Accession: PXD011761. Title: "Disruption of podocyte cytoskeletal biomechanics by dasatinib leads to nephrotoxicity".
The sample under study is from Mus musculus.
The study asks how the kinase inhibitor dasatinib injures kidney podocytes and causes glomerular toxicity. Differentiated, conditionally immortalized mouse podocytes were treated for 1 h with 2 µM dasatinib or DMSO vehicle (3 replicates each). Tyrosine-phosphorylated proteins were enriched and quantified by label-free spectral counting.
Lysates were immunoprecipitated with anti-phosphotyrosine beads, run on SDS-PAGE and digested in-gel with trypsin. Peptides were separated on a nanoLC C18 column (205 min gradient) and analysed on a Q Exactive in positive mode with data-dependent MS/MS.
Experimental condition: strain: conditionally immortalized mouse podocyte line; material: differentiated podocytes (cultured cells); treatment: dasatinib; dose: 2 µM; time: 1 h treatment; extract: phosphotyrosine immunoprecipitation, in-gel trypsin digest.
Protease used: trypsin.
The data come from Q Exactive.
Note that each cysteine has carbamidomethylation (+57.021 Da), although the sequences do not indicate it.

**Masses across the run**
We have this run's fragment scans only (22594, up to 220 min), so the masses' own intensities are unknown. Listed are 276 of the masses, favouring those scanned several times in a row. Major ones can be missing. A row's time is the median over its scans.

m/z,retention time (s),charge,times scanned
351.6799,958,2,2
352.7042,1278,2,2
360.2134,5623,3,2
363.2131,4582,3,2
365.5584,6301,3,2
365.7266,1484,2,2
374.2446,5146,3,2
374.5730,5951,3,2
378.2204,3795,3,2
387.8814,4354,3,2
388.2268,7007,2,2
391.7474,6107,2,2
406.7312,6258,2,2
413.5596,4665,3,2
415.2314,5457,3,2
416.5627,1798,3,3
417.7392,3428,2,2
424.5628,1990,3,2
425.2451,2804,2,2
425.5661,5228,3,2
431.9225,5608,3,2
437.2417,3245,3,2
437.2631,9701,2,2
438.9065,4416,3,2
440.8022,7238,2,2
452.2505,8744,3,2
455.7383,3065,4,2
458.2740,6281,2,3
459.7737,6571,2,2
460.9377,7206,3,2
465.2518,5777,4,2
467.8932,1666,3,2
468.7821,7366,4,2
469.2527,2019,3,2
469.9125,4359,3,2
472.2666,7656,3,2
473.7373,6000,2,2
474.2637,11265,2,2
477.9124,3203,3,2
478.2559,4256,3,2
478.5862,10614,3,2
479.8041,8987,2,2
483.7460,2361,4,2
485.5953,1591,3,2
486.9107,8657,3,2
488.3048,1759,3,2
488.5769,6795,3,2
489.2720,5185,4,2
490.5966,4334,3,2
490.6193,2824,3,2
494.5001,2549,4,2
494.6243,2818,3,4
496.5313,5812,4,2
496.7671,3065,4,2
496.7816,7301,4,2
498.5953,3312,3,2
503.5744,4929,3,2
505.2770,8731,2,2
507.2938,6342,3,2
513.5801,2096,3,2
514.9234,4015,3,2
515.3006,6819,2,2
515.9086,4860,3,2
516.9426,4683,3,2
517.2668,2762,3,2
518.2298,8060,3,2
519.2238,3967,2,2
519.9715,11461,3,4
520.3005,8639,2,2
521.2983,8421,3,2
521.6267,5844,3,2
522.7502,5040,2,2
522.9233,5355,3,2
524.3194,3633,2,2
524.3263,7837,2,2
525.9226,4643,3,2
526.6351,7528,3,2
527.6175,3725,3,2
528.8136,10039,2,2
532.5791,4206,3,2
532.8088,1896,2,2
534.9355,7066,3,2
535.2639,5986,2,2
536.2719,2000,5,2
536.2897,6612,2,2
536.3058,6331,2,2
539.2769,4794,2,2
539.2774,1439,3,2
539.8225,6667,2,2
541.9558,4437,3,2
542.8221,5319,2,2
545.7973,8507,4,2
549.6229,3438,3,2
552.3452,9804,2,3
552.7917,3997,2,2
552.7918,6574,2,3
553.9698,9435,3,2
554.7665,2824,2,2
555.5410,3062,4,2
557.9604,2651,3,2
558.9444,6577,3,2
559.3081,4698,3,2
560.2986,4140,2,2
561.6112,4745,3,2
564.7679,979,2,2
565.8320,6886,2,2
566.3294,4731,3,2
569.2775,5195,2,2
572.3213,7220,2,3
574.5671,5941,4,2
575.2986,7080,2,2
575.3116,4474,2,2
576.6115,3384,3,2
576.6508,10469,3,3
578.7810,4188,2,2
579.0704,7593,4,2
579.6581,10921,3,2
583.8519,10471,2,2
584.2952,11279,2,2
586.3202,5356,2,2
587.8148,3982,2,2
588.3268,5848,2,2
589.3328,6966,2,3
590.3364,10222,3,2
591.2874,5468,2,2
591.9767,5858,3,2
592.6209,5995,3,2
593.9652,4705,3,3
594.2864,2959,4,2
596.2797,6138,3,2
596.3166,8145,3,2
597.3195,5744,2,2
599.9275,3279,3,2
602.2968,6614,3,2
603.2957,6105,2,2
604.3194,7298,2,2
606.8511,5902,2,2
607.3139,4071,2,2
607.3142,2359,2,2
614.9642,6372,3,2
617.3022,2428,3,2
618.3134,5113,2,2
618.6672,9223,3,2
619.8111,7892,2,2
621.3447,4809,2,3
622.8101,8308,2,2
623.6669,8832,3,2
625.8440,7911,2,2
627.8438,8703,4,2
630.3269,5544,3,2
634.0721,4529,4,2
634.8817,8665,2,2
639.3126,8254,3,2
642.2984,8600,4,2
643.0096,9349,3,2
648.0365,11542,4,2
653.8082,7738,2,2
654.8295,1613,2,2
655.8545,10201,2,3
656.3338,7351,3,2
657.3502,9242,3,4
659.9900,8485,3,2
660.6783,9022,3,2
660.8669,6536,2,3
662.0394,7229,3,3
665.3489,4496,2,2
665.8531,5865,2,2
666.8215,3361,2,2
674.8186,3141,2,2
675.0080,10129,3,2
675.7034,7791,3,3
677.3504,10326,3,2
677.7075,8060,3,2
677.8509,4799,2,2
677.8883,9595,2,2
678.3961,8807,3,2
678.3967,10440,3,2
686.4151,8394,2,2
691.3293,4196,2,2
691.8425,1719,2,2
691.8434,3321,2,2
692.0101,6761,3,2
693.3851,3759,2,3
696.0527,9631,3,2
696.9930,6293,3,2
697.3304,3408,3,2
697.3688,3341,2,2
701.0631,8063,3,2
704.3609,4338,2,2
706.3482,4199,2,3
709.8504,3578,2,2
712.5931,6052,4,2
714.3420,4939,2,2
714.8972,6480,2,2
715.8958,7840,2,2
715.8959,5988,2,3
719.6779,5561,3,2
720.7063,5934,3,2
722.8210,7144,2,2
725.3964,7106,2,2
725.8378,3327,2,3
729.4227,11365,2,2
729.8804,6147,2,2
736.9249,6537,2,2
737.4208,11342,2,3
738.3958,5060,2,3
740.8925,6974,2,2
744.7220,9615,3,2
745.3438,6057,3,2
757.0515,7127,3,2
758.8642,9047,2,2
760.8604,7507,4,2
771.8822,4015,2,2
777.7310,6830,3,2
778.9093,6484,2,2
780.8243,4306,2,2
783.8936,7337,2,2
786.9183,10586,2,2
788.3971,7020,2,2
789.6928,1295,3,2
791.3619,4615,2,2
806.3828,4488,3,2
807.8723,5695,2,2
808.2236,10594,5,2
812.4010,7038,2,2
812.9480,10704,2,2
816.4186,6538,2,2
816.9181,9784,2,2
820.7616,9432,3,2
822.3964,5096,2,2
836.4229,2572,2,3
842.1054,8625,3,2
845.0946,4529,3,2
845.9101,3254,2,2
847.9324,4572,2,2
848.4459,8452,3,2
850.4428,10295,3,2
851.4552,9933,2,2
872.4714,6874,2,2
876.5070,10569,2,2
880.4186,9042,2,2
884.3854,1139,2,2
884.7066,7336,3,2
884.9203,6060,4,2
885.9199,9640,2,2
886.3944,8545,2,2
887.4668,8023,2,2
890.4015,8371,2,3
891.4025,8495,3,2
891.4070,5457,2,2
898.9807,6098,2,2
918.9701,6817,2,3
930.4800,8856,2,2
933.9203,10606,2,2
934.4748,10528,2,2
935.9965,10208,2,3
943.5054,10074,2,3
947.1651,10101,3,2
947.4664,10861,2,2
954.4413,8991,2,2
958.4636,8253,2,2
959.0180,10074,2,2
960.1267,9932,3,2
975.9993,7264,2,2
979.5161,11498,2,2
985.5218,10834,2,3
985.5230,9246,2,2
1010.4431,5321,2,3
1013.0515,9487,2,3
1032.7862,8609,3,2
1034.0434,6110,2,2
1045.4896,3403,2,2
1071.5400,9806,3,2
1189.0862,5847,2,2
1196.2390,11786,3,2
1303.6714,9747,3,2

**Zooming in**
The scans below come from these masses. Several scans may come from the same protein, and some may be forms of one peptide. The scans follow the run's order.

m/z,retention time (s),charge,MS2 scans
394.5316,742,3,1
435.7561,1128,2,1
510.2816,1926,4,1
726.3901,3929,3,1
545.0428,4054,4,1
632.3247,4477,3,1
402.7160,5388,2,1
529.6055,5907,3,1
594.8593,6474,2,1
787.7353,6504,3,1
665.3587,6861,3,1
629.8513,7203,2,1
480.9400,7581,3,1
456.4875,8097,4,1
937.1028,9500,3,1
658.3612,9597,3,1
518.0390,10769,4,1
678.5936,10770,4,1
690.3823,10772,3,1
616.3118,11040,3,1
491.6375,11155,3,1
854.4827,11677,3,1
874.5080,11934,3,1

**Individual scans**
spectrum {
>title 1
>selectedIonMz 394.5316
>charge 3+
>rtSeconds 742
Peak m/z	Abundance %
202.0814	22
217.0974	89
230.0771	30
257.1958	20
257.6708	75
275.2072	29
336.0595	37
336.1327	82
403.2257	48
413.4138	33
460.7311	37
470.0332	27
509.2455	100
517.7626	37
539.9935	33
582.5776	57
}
Proposed peptide: FNDGTDEKKK (90%)
Source protein: ATP synthase F(1) complex subunit alpha, mitochondrial (Atp5f1a, Q03265)
Fragment matches: 202.0814 [internal ND-CO], 230.0771 [internal ND], 257.1958 [y(2)-H2O+], 257.6708 [y(4)-H2O++], 275.2072 [y(2)+], 403.2257 [y(7)++], 460.7311 [y(8)++], 509.2455 [b(9)-H2O++], 517.7626 [y(9)++]

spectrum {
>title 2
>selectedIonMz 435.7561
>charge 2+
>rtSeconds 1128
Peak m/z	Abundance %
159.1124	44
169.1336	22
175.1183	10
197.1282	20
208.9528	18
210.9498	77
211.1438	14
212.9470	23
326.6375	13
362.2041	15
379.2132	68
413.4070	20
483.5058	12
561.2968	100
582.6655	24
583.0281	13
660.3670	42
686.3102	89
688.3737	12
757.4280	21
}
Proposed peptide: LPVAQSQK (99%)
Source protein: MICOS complex subunit Mic60 (Immt, Q8CAQ8)
Fragment matches: 211.1438 [b(2)+], 362.2041 [y(3)+], 379.2132 [y(7)++], 561.2968 [y(5)+], 660.3670 [y(6)+], 757.4280 [y(7)+]

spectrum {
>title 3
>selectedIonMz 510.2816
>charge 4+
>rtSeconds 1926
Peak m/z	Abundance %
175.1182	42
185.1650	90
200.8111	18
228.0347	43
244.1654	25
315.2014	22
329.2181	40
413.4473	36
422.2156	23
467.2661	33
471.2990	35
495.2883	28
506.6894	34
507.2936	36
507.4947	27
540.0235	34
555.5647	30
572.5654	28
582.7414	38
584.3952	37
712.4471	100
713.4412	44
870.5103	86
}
Proposed peptide: VIDKGPGGGSTAQGTGALARPK (60%)
Source protein: Chromobox protein homolog 6 (Cbx6, Q9DBY5), if the peptide is right
Fragment matches: 185.1650 [a(2)+], 244.1654 [y(2)+], 471.2990 [y(4)+], 495.2883 [b(5)-H2O+], 584.3952 [y(5)+], 712.4471 [y(7)+], 870.5103 [y(9)+]

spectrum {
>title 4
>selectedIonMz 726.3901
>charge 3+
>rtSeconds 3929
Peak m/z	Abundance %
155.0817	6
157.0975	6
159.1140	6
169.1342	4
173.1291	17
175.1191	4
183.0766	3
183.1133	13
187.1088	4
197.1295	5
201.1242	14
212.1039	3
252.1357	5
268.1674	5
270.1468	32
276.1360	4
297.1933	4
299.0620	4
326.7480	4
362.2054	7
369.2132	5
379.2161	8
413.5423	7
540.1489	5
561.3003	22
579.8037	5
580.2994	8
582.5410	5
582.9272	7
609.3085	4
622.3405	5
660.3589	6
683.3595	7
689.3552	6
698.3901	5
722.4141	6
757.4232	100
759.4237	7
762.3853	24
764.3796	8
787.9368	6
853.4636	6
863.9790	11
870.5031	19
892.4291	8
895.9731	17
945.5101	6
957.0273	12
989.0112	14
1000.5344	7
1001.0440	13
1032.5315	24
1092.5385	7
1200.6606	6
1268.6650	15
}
Against scan 2, this peptide measures about 1306.65 Da heavier. The peaks in common include that scan's y(3)+, y(5)+, y(7)+ and y(7)++.
Proposed peptide: ISSVSEVM(ox)KDSKLPVAQSQK (99%)
Source protein: MICOS complex subunit Mic60 (Immt, Q8CAQ8)
Fragment matches: 159.1140 [internal SV-CO], 169.1342 [internal PV-CO], 173.1291 [a(2)+], 183.1133 [b(2)-H2O+], 187.1088 [internal SV], 197.1295 [internal PV], 201.1242 [b(2)+], 268.1674 [internal PVA], 270.1468 [b(3)-H2O+], 362.2054 [y(3)+], 369.2132 [b(4)-H2O+], 379.2161 [y(7)++], 561.3003 [y(5)+], 757.4232 [y(7)+], 787.9368 [y(14)++], 863.9790 [y(16)-CH4SO++], 870.5031 [y(8)+], 895.9731 [y(16)++], 945.5101 [y(17)++], 957.0273 [y(18)-CH4SO++], 989.0112 [y(18)++], 1000.5344 [y(19)-CH4SO++], 1001.0440 [y(19)-CH4SO++ iso1], 1032.5315 [y(19)++], 1092.5385 [b(10)+], 1200.6606 [y(11)+]

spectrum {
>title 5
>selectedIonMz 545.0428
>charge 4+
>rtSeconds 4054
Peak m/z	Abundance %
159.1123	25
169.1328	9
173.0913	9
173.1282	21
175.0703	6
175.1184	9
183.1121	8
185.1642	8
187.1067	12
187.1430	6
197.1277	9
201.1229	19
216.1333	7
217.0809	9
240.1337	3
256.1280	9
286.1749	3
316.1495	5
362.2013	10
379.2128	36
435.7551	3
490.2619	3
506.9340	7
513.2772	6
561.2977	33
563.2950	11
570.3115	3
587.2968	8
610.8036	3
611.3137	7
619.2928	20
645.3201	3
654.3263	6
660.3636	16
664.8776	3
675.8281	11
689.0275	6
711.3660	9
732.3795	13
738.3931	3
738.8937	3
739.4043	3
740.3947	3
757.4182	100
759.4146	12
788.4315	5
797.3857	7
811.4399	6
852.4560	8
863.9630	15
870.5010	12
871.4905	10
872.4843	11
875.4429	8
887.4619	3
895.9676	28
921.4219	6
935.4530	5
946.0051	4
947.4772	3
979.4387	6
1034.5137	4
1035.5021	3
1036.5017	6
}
The same neutral mass as scan 4, in a different charge state, but 2 min later. Recurring here: that scan's b(2)+, y(3)+, y(5)+, y(7)+, y(7)++, y(8)+ and y(16)++.
Proposed peptide: ISSVSEVM(ox)KDSKLPVAQSQK (99%)
Source protein: MICOS complex subunit Mic60 (Immt, Q8CAQ8)
Fragment matches: 159.1123 [internal SV-CO], 169.1328 [internal PV-CO], 173.0913 [y(3)-NH3++], 173.1282 [a(2)+], 175.0703 [internal SS], 183.1121 [b(2)-H2O+], 187.1067 [internal SV], 197.1277 [internal PV], 201.1229 [b(2)+], 216.1333 [internal SK], 217.0809 [internal SE], 316.1495 [internal VSE], 362.2013 [y(3)+], 379.2128 [y(7)++], 435.7551 [y(8)++], 490.2619 [y(4)+], 561.2977 [y(5)+], 611.3137 [internal PVAQSQ], 645.3201 [b(12)-H2O++], 654.3263 [b(12)++], 660.3636 [y(6)+], 664.8776 [y(12)++], 738.3931 [y(13)++], 738.8937 [y(13)++ iso1], 739.4043 [y(7)-H2O+], 740.3947 [y(7)-NH3+], 757.4182 [y(7)+], 852.4560 [y(15)++], 863.9630 [y(16)-CH4SO++], 870.5010 [y(8)+], 887.4619 [y(16)-NH3++], 895.9676 [y(16)++]

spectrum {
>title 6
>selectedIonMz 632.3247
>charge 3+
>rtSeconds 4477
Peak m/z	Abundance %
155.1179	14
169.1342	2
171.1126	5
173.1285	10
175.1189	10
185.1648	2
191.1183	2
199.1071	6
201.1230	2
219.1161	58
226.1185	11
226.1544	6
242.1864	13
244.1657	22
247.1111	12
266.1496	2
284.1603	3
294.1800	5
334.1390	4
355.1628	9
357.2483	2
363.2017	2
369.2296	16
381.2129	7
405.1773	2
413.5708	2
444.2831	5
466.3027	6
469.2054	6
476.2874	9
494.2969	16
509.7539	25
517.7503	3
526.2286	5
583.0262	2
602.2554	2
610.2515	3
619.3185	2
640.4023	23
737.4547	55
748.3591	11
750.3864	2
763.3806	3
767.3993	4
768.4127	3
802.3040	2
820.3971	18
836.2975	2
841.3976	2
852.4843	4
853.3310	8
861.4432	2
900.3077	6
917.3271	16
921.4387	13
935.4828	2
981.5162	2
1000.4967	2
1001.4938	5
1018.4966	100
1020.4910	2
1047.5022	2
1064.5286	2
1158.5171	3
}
Proposed peptide: LKPQENGM(ox)EDPPVSLPK (99%)
Source protein: Nucleolar protein 56 (Nop56, Q9D6Z1)
Fragment matches: 226.1544 [y(2)-H2O+], 242.1864 [b(2)+], 244.1657 [y(2)+], 266.1496 [internal PVS-H2O], 284.1603 [internal PVS], 294.1800 [internal PPV], 355.1628 [internal PQE], 357.2483 [y(3)+], 369.2296 [y(7)++], 381.2129 [internal PPVS], 444.2831 [y(4)+], 469.2054 [internal PQEN], 494.2969 [internal PPVSL], 526.2286 [internal PQENG], 640.4023 [y(6)+], 737.4547 [y(7)+], 750.3864 [b(7)-NH3+], 767.3993 [b(7)+], 852.4843 [y(8)+], 981.5162 [y(9)+], 1158.5171 [b(10)+]
Further peaks fit a co-eluting peptide: M(ox)VPTGMGASLER, 2+, precursor 632.80. Ions: 175.1189 [y(1)+], 247.1111 [b(2)+], 763.3806 [y(7)+], 820.3971 [y(8)+], 921.4387 [y(9)+], 1018.4966 [y(10)+]

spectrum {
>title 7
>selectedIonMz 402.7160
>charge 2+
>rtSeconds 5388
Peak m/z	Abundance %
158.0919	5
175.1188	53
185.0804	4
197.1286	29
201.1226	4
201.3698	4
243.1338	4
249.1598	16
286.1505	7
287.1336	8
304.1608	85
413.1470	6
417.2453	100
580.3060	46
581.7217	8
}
Proposed peptide: ATQSIER (75%)
Source protein: Vesicle transport through interaction with t-SNAREs homolog 1B (Vti1b, O88384), if the peptide is right
Fragment matches: 158.0919 [y(1)-NH3+], 175.1188 [y(1)+], 201.1226 [internal SI], 243.1338 [internal IE], 286.1505 [y(2)-H2O+], 287.1336 [y(2)-NH3+], 304.1608 [y(2)+], 417.2453 [y(3)+]

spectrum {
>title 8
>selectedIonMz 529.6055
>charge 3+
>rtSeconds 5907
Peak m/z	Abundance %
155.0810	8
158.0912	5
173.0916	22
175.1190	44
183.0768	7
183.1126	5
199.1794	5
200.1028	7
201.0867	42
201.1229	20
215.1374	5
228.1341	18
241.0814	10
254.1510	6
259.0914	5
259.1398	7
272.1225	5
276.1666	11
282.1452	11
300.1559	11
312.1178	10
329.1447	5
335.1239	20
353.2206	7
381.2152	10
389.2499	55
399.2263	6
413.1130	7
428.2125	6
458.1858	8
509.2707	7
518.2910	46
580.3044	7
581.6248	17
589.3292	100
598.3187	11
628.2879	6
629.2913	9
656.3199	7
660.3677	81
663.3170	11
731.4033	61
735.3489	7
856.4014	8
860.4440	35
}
Proposed peptide: EAVVQAEEAAAEITR (99%)
Source protein: Nucleolar protein 56 (Nop56, Q9D6Z1)
Fragment matches: 158.0912 [y(1)-NH3+], 173.0916 [a(2)+], 175.1190 [y(1)+], 183.0768 [b(2)-H2O+], 200.1028 [internal QA], 201.0867 [b(2)+], 215.1374 [internal IT], 228.1341 [internal VQ], 241.0814 [internal EE-H2O], 259.0914 [internal EE], 259.1398 [y(2)-NH3+], 272.1225 [internal EAA], 276.1666 [y(2)+], 282.1452 [b(3)-H2O+], 300.1559 [b(3)+], 329.1447 [internal QAE], 381.2152 [b(4)-H2O+], 389.2499 [y(3)+], 399.2263 [b(4)+], 428.2125 [internal VQAE], 458.1858 [internal QAEE], 509.2707 [b(5)-H2O+], 518.2910 [y(4)+], 580.3044 [b(6)-H2O+], 589.3292 [y(5)+], 598.3187 [b(6)+], 660.3677 [y(6)+], 731.4033 [y(7)+], 856.4014 [b(8)+], 860.4440 [y(8)+]

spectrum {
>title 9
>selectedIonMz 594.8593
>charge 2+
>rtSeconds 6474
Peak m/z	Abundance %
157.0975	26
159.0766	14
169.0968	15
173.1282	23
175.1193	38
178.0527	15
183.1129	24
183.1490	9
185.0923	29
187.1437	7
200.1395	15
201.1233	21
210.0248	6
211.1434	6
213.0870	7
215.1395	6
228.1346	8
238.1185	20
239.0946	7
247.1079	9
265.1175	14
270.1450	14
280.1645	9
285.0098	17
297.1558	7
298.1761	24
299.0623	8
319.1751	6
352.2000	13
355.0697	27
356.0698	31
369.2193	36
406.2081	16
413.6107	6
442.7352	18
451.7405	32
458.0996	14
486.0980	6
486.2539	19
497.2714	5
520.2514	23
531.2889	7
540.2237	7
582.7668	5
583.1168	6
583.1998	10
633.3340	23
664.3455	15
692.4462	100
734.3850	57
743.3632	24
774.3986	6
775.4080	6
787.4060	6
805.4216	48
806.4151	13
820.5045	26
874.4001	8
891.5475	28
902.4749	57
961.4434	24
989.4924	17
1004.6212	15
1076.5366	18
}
Proposed peptide: SPLAQPILPPR (99%)
Source protein: Proline/serine-rich coiled-coil protein 1 (Psrc1, Q9D0P7)
Fragment matches: 157.0975 [a(2)+], 175.1193 [y(1)+], 185.0923 [b(2)+], 280.1645 [b(3)-H2O+], 297.1558 [internal AQP], 298.1761 [b(3)+], 352.2000 [y(3)-NH3+], 369.2193 [b(4)+], 497.2714 [b(5)+], 692.4462 [y(6)+], 820.5045 [b(8)+], 891.5475 [y(8)+], 1004.6212 [y(9)+]

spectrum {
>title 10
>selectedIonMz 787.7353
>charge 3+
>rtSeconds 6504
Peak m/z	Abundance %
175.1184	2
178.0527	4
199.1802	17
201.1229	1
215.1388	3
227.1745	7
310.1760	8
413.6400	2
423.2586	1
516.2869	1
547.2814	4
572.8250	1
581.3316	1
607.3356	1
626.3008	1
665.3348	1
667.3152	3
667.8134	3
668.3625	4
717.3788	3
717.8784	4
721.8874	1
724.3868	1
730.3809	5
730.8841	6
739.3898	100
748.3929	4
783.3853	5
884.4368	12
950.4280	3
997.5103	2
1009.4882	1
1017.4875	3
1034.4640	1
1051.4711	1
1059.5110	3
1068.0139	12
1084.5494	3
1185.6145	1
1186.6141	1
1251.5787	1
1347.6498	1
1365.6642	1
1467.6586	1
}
Proposed peptide: LLTGQYRDTQTSITDSSAIYK (99%)
Source protein: Signal recognition particle receptor subunit beta (Srprb, P47758)
Fragment matches: 199.1802 [a(2)+], 201.1229 [internal SI], 215.1388 [internal LT], 227.1745 [b(2)+], 310.1760 [y(2)+], 423.2586 [y(3)+], 581.3316 [y(5)+], 668.3625 [y(6)+], 730.3809 [b(13)-H2O++], 730.8841 [b(13)-NH3++], 739.3898 [b(13)++], 783.3853 [y(7)+], 884.4368 [y(8)+], 997.5103 [y(9)+], 1017.4875 [y(18)++], 1059.5110 [y(19)-NH3++], 1068.0139 [y(19)++], 1084.5494 [y(10)+], 1185.6145 [y(11)+], 1186.6141 [y(11)+ iso1], 1347.6498 [b(12)-NH3+]

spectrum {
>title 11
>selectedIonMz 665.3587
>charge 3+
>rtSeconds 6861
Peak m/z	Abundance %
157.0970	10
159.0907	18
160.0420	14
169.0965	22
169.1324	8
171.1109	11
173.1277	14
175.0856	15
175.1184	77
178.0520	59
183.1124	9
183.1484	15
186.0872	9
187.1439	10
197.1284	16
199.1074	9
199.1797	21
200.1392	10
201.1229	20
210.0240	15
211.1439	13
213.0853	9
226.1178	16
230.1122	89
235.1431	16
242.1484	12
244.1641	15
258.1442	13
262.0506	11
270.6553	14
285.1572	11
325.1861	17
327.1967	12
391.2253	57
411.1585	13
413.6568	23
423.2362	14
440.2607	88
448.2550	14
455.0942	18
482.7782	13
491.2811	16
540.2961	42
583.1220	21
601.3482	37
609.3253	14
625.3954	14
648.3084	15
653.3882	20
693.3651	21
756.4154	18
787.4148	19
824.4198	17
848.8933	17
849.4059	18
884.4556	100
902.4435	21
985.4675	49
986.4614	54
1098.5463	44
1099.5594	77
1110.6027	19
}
Proposed peptide: RVFHLQVTEPAFEPPAR (99%)
Source protein: Matrix remodeling-associated protein 8 (Mxra8, Q9DBV4)
Fragment matches: 175.1184 [y(1)+], 270.6553 [b(4)++], 285.1572 [y(5)++], 327.1967 [b(5)++], 391.2253 [b(6)++], 423.2362 [y(4)-NH3+], 440.2607 [y(4)+], 482.7782 [b(8)-NH3++], 491.2811 [b(8)++], 540.2961 [b(4)+], 625.3954 [a(5)+], 653.3882 [b(5)+], 787.4148 [y(7)+], 884.4556 [y(8)+], 1110.6027 [b(9)+]

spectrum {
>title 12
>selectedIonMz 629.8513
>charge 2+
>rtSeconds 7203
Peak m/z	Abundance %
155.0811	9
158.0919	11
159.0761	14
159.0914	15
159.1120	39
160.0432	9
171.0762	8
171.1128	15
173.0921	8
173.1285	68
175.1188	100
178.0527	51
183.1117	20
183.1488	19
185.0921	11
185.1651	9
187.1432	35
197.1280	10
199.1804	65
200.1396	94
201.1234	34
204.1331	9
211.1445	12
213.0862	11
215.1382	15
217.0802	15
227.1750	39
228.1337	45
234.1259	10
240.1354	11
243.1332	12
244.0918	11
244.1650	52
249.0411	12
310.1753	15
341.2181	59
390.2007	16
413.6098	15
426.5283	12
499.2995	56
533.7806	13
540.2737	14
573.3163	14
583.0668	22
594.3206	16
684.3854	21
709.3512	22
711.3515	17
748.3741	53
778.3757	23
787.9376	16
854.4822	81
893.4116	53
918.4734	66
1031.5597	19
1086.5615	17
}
Proposed peptide: NLLGLGQQM(ox)LR (90%)
Source protein: High affinity cationic amino acid transporter 1 (Slc7a1, Q09143)
Fragment matches: 158.0919 [y(1)-NH3+], 175.1188 [y(1)+], 200.1396 [a(2)+], 228.1337 [b(2)+], 341.2181 [b(3)+], 499.2995 [y(4)-CH4SO+], 748.3741 [y(6)+], 854.4822 [y(8)-CH4SO+], 918.4734 [y(8)+], 1031.5597 [y(9)+]

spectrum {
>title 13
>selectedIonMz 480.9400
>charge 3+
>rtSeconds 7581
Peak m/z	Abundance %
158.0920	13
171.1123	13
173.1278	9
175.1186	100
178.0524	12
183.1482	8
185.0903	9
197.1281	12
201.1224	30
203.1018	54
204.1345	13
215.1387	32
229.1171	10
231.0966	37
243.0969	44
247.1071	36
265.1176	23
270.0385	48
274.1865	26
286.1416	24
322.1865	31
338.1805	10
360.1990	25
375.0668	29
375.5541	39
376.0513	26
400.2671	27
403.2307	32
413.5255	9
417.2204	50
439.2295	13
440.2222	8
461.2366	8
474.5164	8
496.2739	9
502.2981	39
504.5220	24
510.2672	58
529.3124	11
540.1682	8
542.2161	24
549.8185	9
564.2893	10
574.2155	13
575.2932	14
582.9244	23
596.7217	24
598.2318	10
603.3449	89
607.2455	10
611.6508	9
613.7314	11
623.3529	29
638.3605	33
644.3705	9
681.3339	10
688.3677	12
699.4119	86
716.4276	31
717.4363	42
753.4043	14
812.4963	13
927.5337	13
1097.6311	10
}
Proposed peptide: TELGLDLGLEPKR (99%)
Source protein: Protein LYRIC (Mtdh, Q80WJ7)
Fragment matches: 158.0920 [y(1)-NH3+], 175.1186 [y(1)+], 203.1018 [a(2)+], 231.0966 [b(2)+], 286.1416 [internal GLD], 400.2671 [y(3)+], 496.2739 [b(5)-H2O+], 529.3124 [y(4)+], 699.4119 [y(6)+], 812.4963 [y(7)+], 927.5337 [y(8)+], 1097.6311 [y(10)+]

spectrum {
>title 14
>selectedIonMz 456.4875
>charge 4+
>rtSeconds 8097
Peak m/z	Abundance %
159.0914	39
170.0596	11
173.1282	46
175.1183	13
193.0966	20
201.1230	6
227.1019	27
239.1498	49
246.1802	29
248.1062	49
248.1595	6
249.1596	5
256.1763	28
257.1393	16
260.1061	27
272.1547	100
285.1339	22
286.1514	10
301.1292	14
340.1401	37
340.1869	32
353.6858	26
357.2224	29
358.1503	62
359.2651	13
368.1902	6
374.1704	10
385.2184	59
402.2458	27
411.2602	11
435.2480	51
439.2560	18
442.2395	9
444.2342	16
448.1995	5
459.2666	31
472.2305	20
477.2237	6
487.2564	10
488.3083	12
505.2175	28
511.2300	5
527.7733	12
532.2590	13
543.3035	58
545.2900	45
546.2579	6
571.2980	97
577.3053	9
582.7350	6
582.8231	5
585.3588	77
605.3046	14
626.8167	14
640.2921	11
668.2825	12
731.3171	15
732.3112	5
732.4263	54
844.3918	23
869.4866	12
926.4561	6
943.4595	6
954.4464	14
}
Proposed peptide: VREWYGYHFPELVK (99%)
Source protein: Nucleolar protein 56 (Nop56, Q9D6Z1)
Fragment matches: 159.0914 [immonium W], 227.1019 [internal PE], 239.1498 [b(2)-NH3+], 246.1802 [y(2)+], 256.1763 [b(2)+], 257.1393 [internal HF-CO], 285.1339 [internal HF], 286.1514 [b(4)++], 301.1292 [internal YH], 340.1869 [internal PEL], 357.2224 [a(3)+], 358.1503 [internal GYH], 359.2651 [y(3)+], 368.1902 [b(3)-NH3+], 374.1704 [internal FPE], 385.2184 [b(3)+], 435.2480 [y(7)++], 439.2560 [internal PELV], 448.1995 [internal YHF], 472.2305 [internal REW], 487.2564 [internal FPEL], 488.3083 [y(4)+], 505.2175 [internal GYHF], 511.2300 [internal HFPE], 543.3035 [a(4)+], 545.2900 [y(9)++], 546.2579 [b(8)++], 571.2980 [b(4)+], 585.3588 [y(5)+], 626.8167 [y(10)++], 732.4263 [y(6)+], 869.4866 [y(7)+], 926.4561 [a(7)+], 954.4464 [b(7)+]

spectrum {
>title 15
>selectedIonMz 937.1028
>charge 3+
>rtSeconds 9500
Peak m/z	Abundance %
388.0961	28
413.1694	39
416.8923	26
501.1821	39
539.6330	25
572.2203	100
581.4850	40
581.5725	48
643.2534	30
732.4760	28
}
Proposed peptide: VVTENCNLLEEFRRHSCMQCVK (60%)
Source protein: E3 ubiquitin-protein ligase TTC3 (Ttc3, O88196), if the peptide is right
Fragment matches: 413.1694 [y(6)++]

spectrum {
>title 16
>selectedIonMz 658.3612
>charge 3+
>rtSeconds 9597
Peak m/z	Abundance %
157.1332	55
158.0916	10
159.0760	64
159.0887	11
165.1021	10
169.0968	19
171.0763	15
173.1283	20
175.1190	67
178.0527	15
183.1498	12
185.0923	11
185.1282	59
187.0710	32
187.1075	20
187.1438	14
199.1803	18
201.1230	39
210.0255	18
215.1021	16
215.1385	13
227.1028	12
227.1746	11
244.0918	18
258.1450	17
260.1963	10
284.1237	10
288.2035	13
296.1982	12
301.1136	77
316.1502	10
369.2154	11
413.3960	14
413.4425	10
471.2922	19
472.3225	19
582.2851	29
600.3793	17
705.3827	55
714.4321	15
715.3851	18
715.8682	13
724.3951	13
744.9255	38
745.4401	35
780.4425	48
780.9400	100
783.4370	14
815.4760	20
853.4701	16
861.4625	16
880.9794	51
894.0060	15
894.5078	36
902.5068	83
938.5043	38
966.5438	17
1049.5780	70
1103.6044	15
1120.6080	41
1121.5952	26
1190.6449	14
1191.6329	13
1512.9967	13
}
Proposed peptide: DAGGIAGLKSHLEYLSTLK (99%)
Source protein: Amino acid transporter heavy chain SLC3A2 (Slc3a2, P10852)
Fragment matches: 159.0760 [a(2)+], 187.0710 [b(2)+], 244.0918 [b(3)+], 260.1963 [y(2)+], 301.1136 [b(4)+], 744.9255 [y(13)++], 780.4425 [y(14)++], 783.4370 [b(9)+], 853.4701 [y(7)+], 894.0060 [y(17)++], 966.5438 [y(8)+], 1103.6044 [y(9)+], 1120.6080 [b(12)+], 1190.6449 [y(10)+]

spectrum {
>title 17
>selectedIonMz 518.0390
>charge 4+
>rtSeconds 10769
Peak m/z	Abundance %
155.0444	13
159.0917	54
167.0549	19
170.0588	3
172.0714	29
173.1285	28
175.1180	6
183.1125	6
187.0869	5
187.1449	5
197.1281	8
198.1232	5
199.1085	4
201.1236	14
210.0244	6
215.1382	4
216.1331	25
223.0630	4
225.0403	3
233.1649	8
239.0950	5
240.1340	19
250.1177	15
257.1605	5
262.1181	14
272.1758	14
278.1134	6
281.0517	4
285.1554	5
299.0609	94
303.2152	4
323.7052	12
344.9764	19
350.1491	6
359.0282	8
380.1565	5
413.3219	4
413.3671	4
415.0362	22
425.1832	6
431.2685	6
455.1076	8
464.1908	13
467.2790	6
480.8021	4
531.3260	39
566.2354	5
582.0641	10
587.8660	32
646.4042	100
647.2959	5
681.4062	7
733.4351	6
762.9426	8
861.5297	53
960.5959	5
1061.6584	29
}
Proposed peptide: GNIFNYWITVSKPVFRK (99%)
Source protein: Transmembrane protein 126A (Tmem126a, Q9D8Y1)
Fragment matches: 155.0444 [b(2)-NH3+], 159.0917 [immonium W], 172.0714 [b(2)+], 173.1285 [internal TV-CO], 183.1125 [internal TV-H2O], 187.1449 [internal IT-CO], 197.1281 [internal PV], 198.1232 [internal SK-H2O], 201.1236 [internal TV], 215.1382 [internal IT], 216.1331 [internal SK], 250.1177 [internal NY-CO], 257.1605 [a(3)+], 262.1181 [internal FN], 278.1134 [internal NY], 285.1554 [b(3)+], 303.2152 [y(2)+], 323.7052 [y(5)++], 350.1491 [internal YW], 425.1832 [internal FNY], 431.2685 [y(7)++], 464.1908 [internal NYW], 480.8021 [y(8)++], 531.3260 [y(9)++], 587.8660 [y(10)++], 646.4042 [y(5)+], 861.5297 [y(7)+], 960.5959 [y(8)+]

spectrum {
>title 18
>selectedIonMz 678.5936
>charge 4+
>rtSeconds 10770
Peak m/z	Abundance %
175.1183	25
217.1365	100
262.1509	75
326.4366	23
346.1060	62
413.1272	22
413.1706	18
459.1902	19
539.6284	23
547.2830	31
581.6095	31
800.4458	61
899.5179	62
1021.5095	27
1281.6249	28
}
Proposed peptide: EDITGPGSPSVDSSSVVTVPRPSTPSR (55%) or MLTPAFHYDILKPYTEIMADSVR (15%)
The fragments do not clearly separate these candidates.
Source protein: Isoform 3 of FHF complex subunit HOOK-interacting protein 1B (Fhip1b, Q3U2I3-3) (or a close relative), if the peptide is right
Fragment matches (top candidate): 175.1183 [y(1)+], 262.1509 [y(2)+], 547.2830 [y(5)+], 800.4458 [y(7)+]

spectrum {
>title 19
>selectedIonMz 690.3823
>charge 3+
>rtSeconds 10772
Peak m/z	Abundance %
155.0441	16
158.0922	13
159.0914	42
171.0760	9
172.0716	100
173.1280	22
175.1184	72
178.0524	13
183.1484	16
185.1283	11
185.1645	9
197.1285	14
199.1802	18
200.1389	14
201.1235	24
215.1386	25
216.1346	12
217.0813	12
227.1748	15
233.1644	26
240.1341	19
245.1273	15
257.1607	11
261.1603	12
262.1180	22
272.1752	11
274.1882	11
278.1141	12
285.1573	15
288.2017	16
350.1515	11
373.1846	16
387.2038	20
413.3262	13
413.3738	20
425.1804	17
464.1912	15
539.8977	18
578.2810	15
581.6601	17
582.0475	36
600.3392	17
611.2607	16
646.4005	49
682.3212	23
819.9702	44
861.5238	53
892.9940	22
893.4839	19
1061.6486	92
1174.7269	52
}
The same neutral mass as scan 17, in a different charge state and at about the same time. Recurring here: scan 17's b(2)+, b(3)+, y(5)+ and y(7)+.
Proposed peptide: GNIFNYWITVSKPVFRK (90%)
Source protein: Transmembrane protein 126A (Tmem126a, Q9D8Y1)
Fragment matches: 155.0441 [b(2)-NH3+], 159.0914 [immonium W], 172.0716 [b(2)+], 257.1607 [a(3)+], 285.1573 [b(3)+], 425.1804 [internal FNY], 464.1912 [internal NYW], 611.2607 [internal FNYW], 646.4005 [y(5)+], 861.5238 [y(7)+], 892.9940 [y(14)++], 1061.6486 [y(9)+], 1174.7269 [y(10)+]

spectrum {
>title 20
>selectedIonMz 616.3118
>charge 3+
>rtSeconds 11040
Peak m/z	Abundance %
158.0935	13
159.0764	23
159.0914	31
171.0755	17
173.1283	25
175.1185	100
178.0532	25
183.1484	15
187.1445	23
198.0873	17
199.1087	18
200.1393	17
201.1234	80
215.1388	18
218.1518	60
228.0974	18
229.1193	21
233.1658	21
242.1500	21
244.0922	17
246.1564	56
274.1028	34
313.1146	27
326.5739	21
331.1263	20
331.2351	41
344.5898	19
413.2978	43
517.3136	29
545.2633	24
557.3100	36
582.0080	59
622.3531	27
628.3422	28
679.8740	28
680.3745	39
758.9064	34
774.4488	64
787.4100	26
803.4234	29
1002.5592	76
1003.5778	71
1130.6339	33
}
Proposed peptide: GDTGSADIQDLEKWLAK (99%)
Source protein: Signal recognition particle receptor subunit beta (Srprb, P47758)
Fragment matches: 159.0764 [internal TG], 159.0914 [immonium W], 200.1393 [y(2)-H2O+], 201.1234 [y(2)-NH3+], 218.1518 [y(2)+], 229.1193 [internal DI], 242.1500 [internal IQ], 244.0922 [internal QD], 274.1028 [b(3)+], 313.1146 [b(4)-H2O+], 331.1263 [b(4)+], 331.2351 [y(3)+], 517.3136 [y(4)+], 557.3100 [y(9)-NH3++], 622.3531 [y(10)++], 679.8740 [y(11)++], 680.3745 [y(11)++ iso1], 758.9064 [y(13)++], 774.4488 [y(6)+], 787.4100 [y(14)++], 1002.5592 [y(8)+], 1130.6339 [y(9)+]

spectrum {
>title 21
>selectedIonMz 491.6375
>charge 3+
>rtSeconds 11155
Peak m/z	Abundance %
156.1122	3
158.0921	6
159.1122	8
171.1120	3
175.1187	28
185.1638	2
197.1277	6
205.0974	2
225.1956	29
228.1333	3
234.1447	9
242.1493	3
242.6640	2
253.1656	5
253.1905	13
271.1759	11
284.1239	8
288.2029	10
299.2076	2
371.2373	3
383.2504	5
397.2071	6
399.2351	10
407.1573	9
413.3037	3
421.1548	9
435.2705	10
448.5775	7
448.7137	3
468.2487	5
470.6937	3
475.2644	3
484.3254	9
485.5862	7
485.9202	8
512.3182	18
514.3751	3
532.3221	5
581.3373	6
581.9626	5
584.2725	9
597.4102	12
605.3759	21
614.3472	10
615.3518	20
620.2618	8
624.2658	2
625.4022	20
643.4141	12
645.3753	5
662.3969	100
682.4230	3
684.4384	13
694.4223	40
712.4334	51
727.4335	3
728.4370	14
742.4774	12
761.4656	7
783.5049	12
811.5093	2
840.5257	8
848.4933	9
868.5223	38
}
Proposed peptide: LRELLSVGLGFLR (99%)
Source protein: Protein LYRIC (Mtdh, Q80WJ7)
Fragment matches: 158.0921 [y(1)-NH3+], 171.1120 [internal GL], 175.1187 [y(1)+], 205.0974 [internal GF], 228.1333 [internal GLG], 253.1656 [b(2)-NH3+], 271.1759 [y(2)-NH3+], 288.2029 [y(2)+], 371.2373 [a(3)+], 399.2351 [b(3)+], 435.2705 [y(3)+], 475.2644 [y(4)-NH3+], 484.3254 [a(4)+], 512.3182 [b(4)+], 597.4102 [a(5)+], 605.3759 [y(5)+], 625.4022 [b(5)+], 645.3753 [y(6)-NH3+], 662.3969 [y(6)+], 684.4384 [a(6)+], 694.4223 [b(6)-H2O+], 712.4334 [b(6)+], 761.4656 [y(7)+], 783.5049 [a(7)+], 811.5093 [b(7)+], 840.5257 [a(8)+], 848.4933 [y(8)+], 868.5223 [b(8)+]

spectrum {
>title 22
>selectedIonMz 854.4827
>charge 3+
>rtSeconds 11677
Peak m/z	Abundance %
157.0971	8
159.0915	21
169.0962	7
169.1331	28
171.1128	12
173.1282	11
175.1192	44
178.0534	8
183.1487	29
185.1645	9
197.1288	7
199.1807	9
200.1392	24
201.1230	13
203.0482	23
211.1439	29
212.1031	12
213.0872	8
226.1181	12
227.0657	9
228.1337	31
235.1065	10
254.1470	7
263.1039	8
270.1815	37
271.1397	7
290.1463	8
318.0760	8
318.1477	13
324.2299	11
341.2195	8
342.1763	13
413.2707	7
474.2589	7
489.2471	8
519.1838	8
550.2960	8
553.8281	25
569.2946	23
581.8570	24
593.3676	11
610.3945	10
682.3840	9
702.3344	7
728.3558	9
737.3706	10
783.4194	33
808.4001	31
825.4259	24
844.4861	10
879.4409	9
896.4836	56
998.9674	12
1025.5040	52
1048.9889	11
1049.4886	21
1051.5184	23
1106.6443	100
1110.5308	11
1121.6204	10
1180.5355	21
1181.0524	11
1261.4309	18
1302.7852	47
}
Proposed peptide: GVILNISSASGM(ox)LPVPLLTIYSATK (90%)
Source protein: Very-long-chain 3-oxoacyl-CoA reductase (Hsd17b12, O70503)
Fragment matches: 157.0971 [b(2)+], 270.1815 [b(3)+], 318.1477 [internal GM(ox)L], 324.2299 [internal PLL], 341.2195 [internal ILN], 553.8281 [y(10)++], 569.2946 [y(5)+], 593.3676 [b(6)-NH3+], 610.3945 [b(6)+], 682.3840 [y(6)+], 783.4194 [y(7)+], 1106.6443 [y(10)+], 1302.7852 [y(12)+]

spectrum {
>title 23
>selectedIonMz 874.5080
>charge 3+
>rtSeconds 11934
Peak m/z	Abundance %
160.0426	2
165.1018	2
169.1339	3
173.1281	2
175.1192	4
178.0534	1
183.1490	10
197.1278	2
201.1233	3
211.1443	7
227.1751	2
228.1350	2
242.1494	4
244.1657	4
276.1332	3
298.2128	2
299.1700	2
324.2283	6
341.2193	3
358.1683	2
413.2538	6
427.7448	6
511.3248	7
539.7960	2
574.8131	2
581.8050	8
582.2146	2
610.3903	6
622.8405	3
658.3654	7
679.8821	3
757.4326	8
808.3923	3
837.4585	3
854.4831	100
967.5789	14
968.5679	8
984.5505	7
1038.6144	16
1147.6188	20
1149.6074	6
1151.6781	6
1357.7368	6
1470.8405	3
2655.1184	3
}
Proposed peptide: GALVGLVM(ox)GGLYPILLAIPVNGGLAAR (99%)
Source protein: Transmembrane protein 126A (Tmem126a, Q9D8Y1)
Fragment matches: 169.1339 [internal PV-CO], 175.1192 [y(1)+], 183.1490 [internal PI-CO], 197.1278 [internal PV], 211.1443 [internal PI], 227.1751 [internal IL], 228.1350 [internal GGL], 242.1494 [b(3)+], 298.2128 [internal LLA], 299.1700 [internal GGLA], 324.2283 [internal PIL], 341.2193 [b(4)+], 413.2538 [y(4)-NH3+], 427.7448 [y(9)++], 511.3248 [b(6)+], 610.3903 [b(7)+], 658.3654 [y(7)+], 757.4326 [b(8)+], 837.4585 [y(9)-NH3+], 854.4831 [y(9)+], 967.5789 [y(10)+], 984.5505 [b(11)+], 1038.6144 [y(11)+], 1147.6188 [b(12)+], 1151.6781 [y(12)+], 1357.7368 [b(14)+], 1470.8405 [b(15)+]

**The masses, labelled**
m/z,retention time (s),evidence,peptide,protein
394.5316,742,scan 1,FNDGTDEKKK,Atp5f1a
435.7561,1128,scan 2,LPVAQSQK,Immt
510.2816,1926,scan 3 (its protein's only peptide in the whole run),VIDKGPGGGSTAQGTGALARPK (uncertain),"Cbx6, if the peptide is right (rests on one peptide)"
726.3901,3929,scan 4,ISSVSEVM(ox)KDSKLPVAQSQK,Immt
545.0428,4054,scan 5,ISSVSEVM(ox)KDSKLPVAQSQK,Immt
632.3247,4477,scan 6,LKPQENGM(ox)EDPPVSLPK,Nop56
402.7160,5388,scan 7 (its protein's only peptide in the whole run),ATQSIER (uncertain),"Vti1b, if the peptide is right (rests on one peptide)"
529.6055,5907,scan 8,EAVVQAEEAAAEITR,Nop56
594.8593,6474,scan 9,SPLAQPILPPR,Psrc1
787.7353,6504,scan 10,LLTGQYRDTQTSITDSSAIYK,Srprb
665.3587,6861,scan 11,RVFHLQVTEPAFEPPAR,Mxra8
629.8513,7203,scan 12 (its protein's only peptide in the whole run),NLLGLGQQM(ox)LR,Slc7a1 (rests on one peptide)
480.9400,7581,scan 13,TELGLDLGLEPKR,Mtdh
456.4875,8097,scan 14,VREWYGYHFPELVK,Nop56
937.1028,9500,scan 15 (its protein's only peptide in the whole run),VVTENCNLLEEFRRHSCMQCVK (uncertain),"Ttc3, if the peptide is right (rests on one peptide)"
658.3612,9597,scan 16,DAGGIAGLKSHLEYLSTLK,Slc3a2
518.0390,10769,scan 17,GNIFNYWITVSKPVFRK,Tmem126a
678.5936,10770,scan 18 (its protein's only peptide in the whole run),EDITGPGSPSVDSSSVVTVPRPSTPSR (uncertain),"Fhip1b (or a close relative), if the peptide is right (rests on one peptide)"
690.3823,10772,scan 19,GNIFNYWITVSKPVFRK,Tmem126a
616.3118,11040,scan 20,GDTGSADIQDLEKWLAK,Srprb
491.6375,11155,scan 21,LRELLSVGLGFLR,Mtdh
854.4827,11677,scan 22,GVILNISSASGM(ox)LPVPLLTIYSATK,Hsd17b12
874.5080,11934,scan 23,GALVGLVM(ox)GGLYPILLAIPVNGGLAAR,Tmem126a

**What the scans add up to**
- Scans 2, 4 and 5: 2 peptides of MICOS complex subunit Mic60 (Immt, Q8CAQ8). These scans cover residues 111-130 of its 757 residues.
- Scans 6, 8 and 14: 3 peptides of Nucleolar protein 56 (Nop56, Q9D6Z1). These scans cover residues 189-202, 423-437 and 484-500 of its 580 residues.
- Scans 10 and 20: 2 peptides of Signal recognition particle receptor subunit beta (Srprb, P47758). These scans cover residues 82-102 and 251-267 of its 269 residues.
- Scans 13 and 21: 2 peptides of Protein LYRIC (Mtdh, Q80WJ7). These scans cover residues 21-46 of its 579 residues.
- Scans 17, 19 and 23: 2 peptides of Transmembrane protein 126A (Tmem126a, Q9D8Y1). These scans cover residues 107-133 and 143-159 of its 196 residues.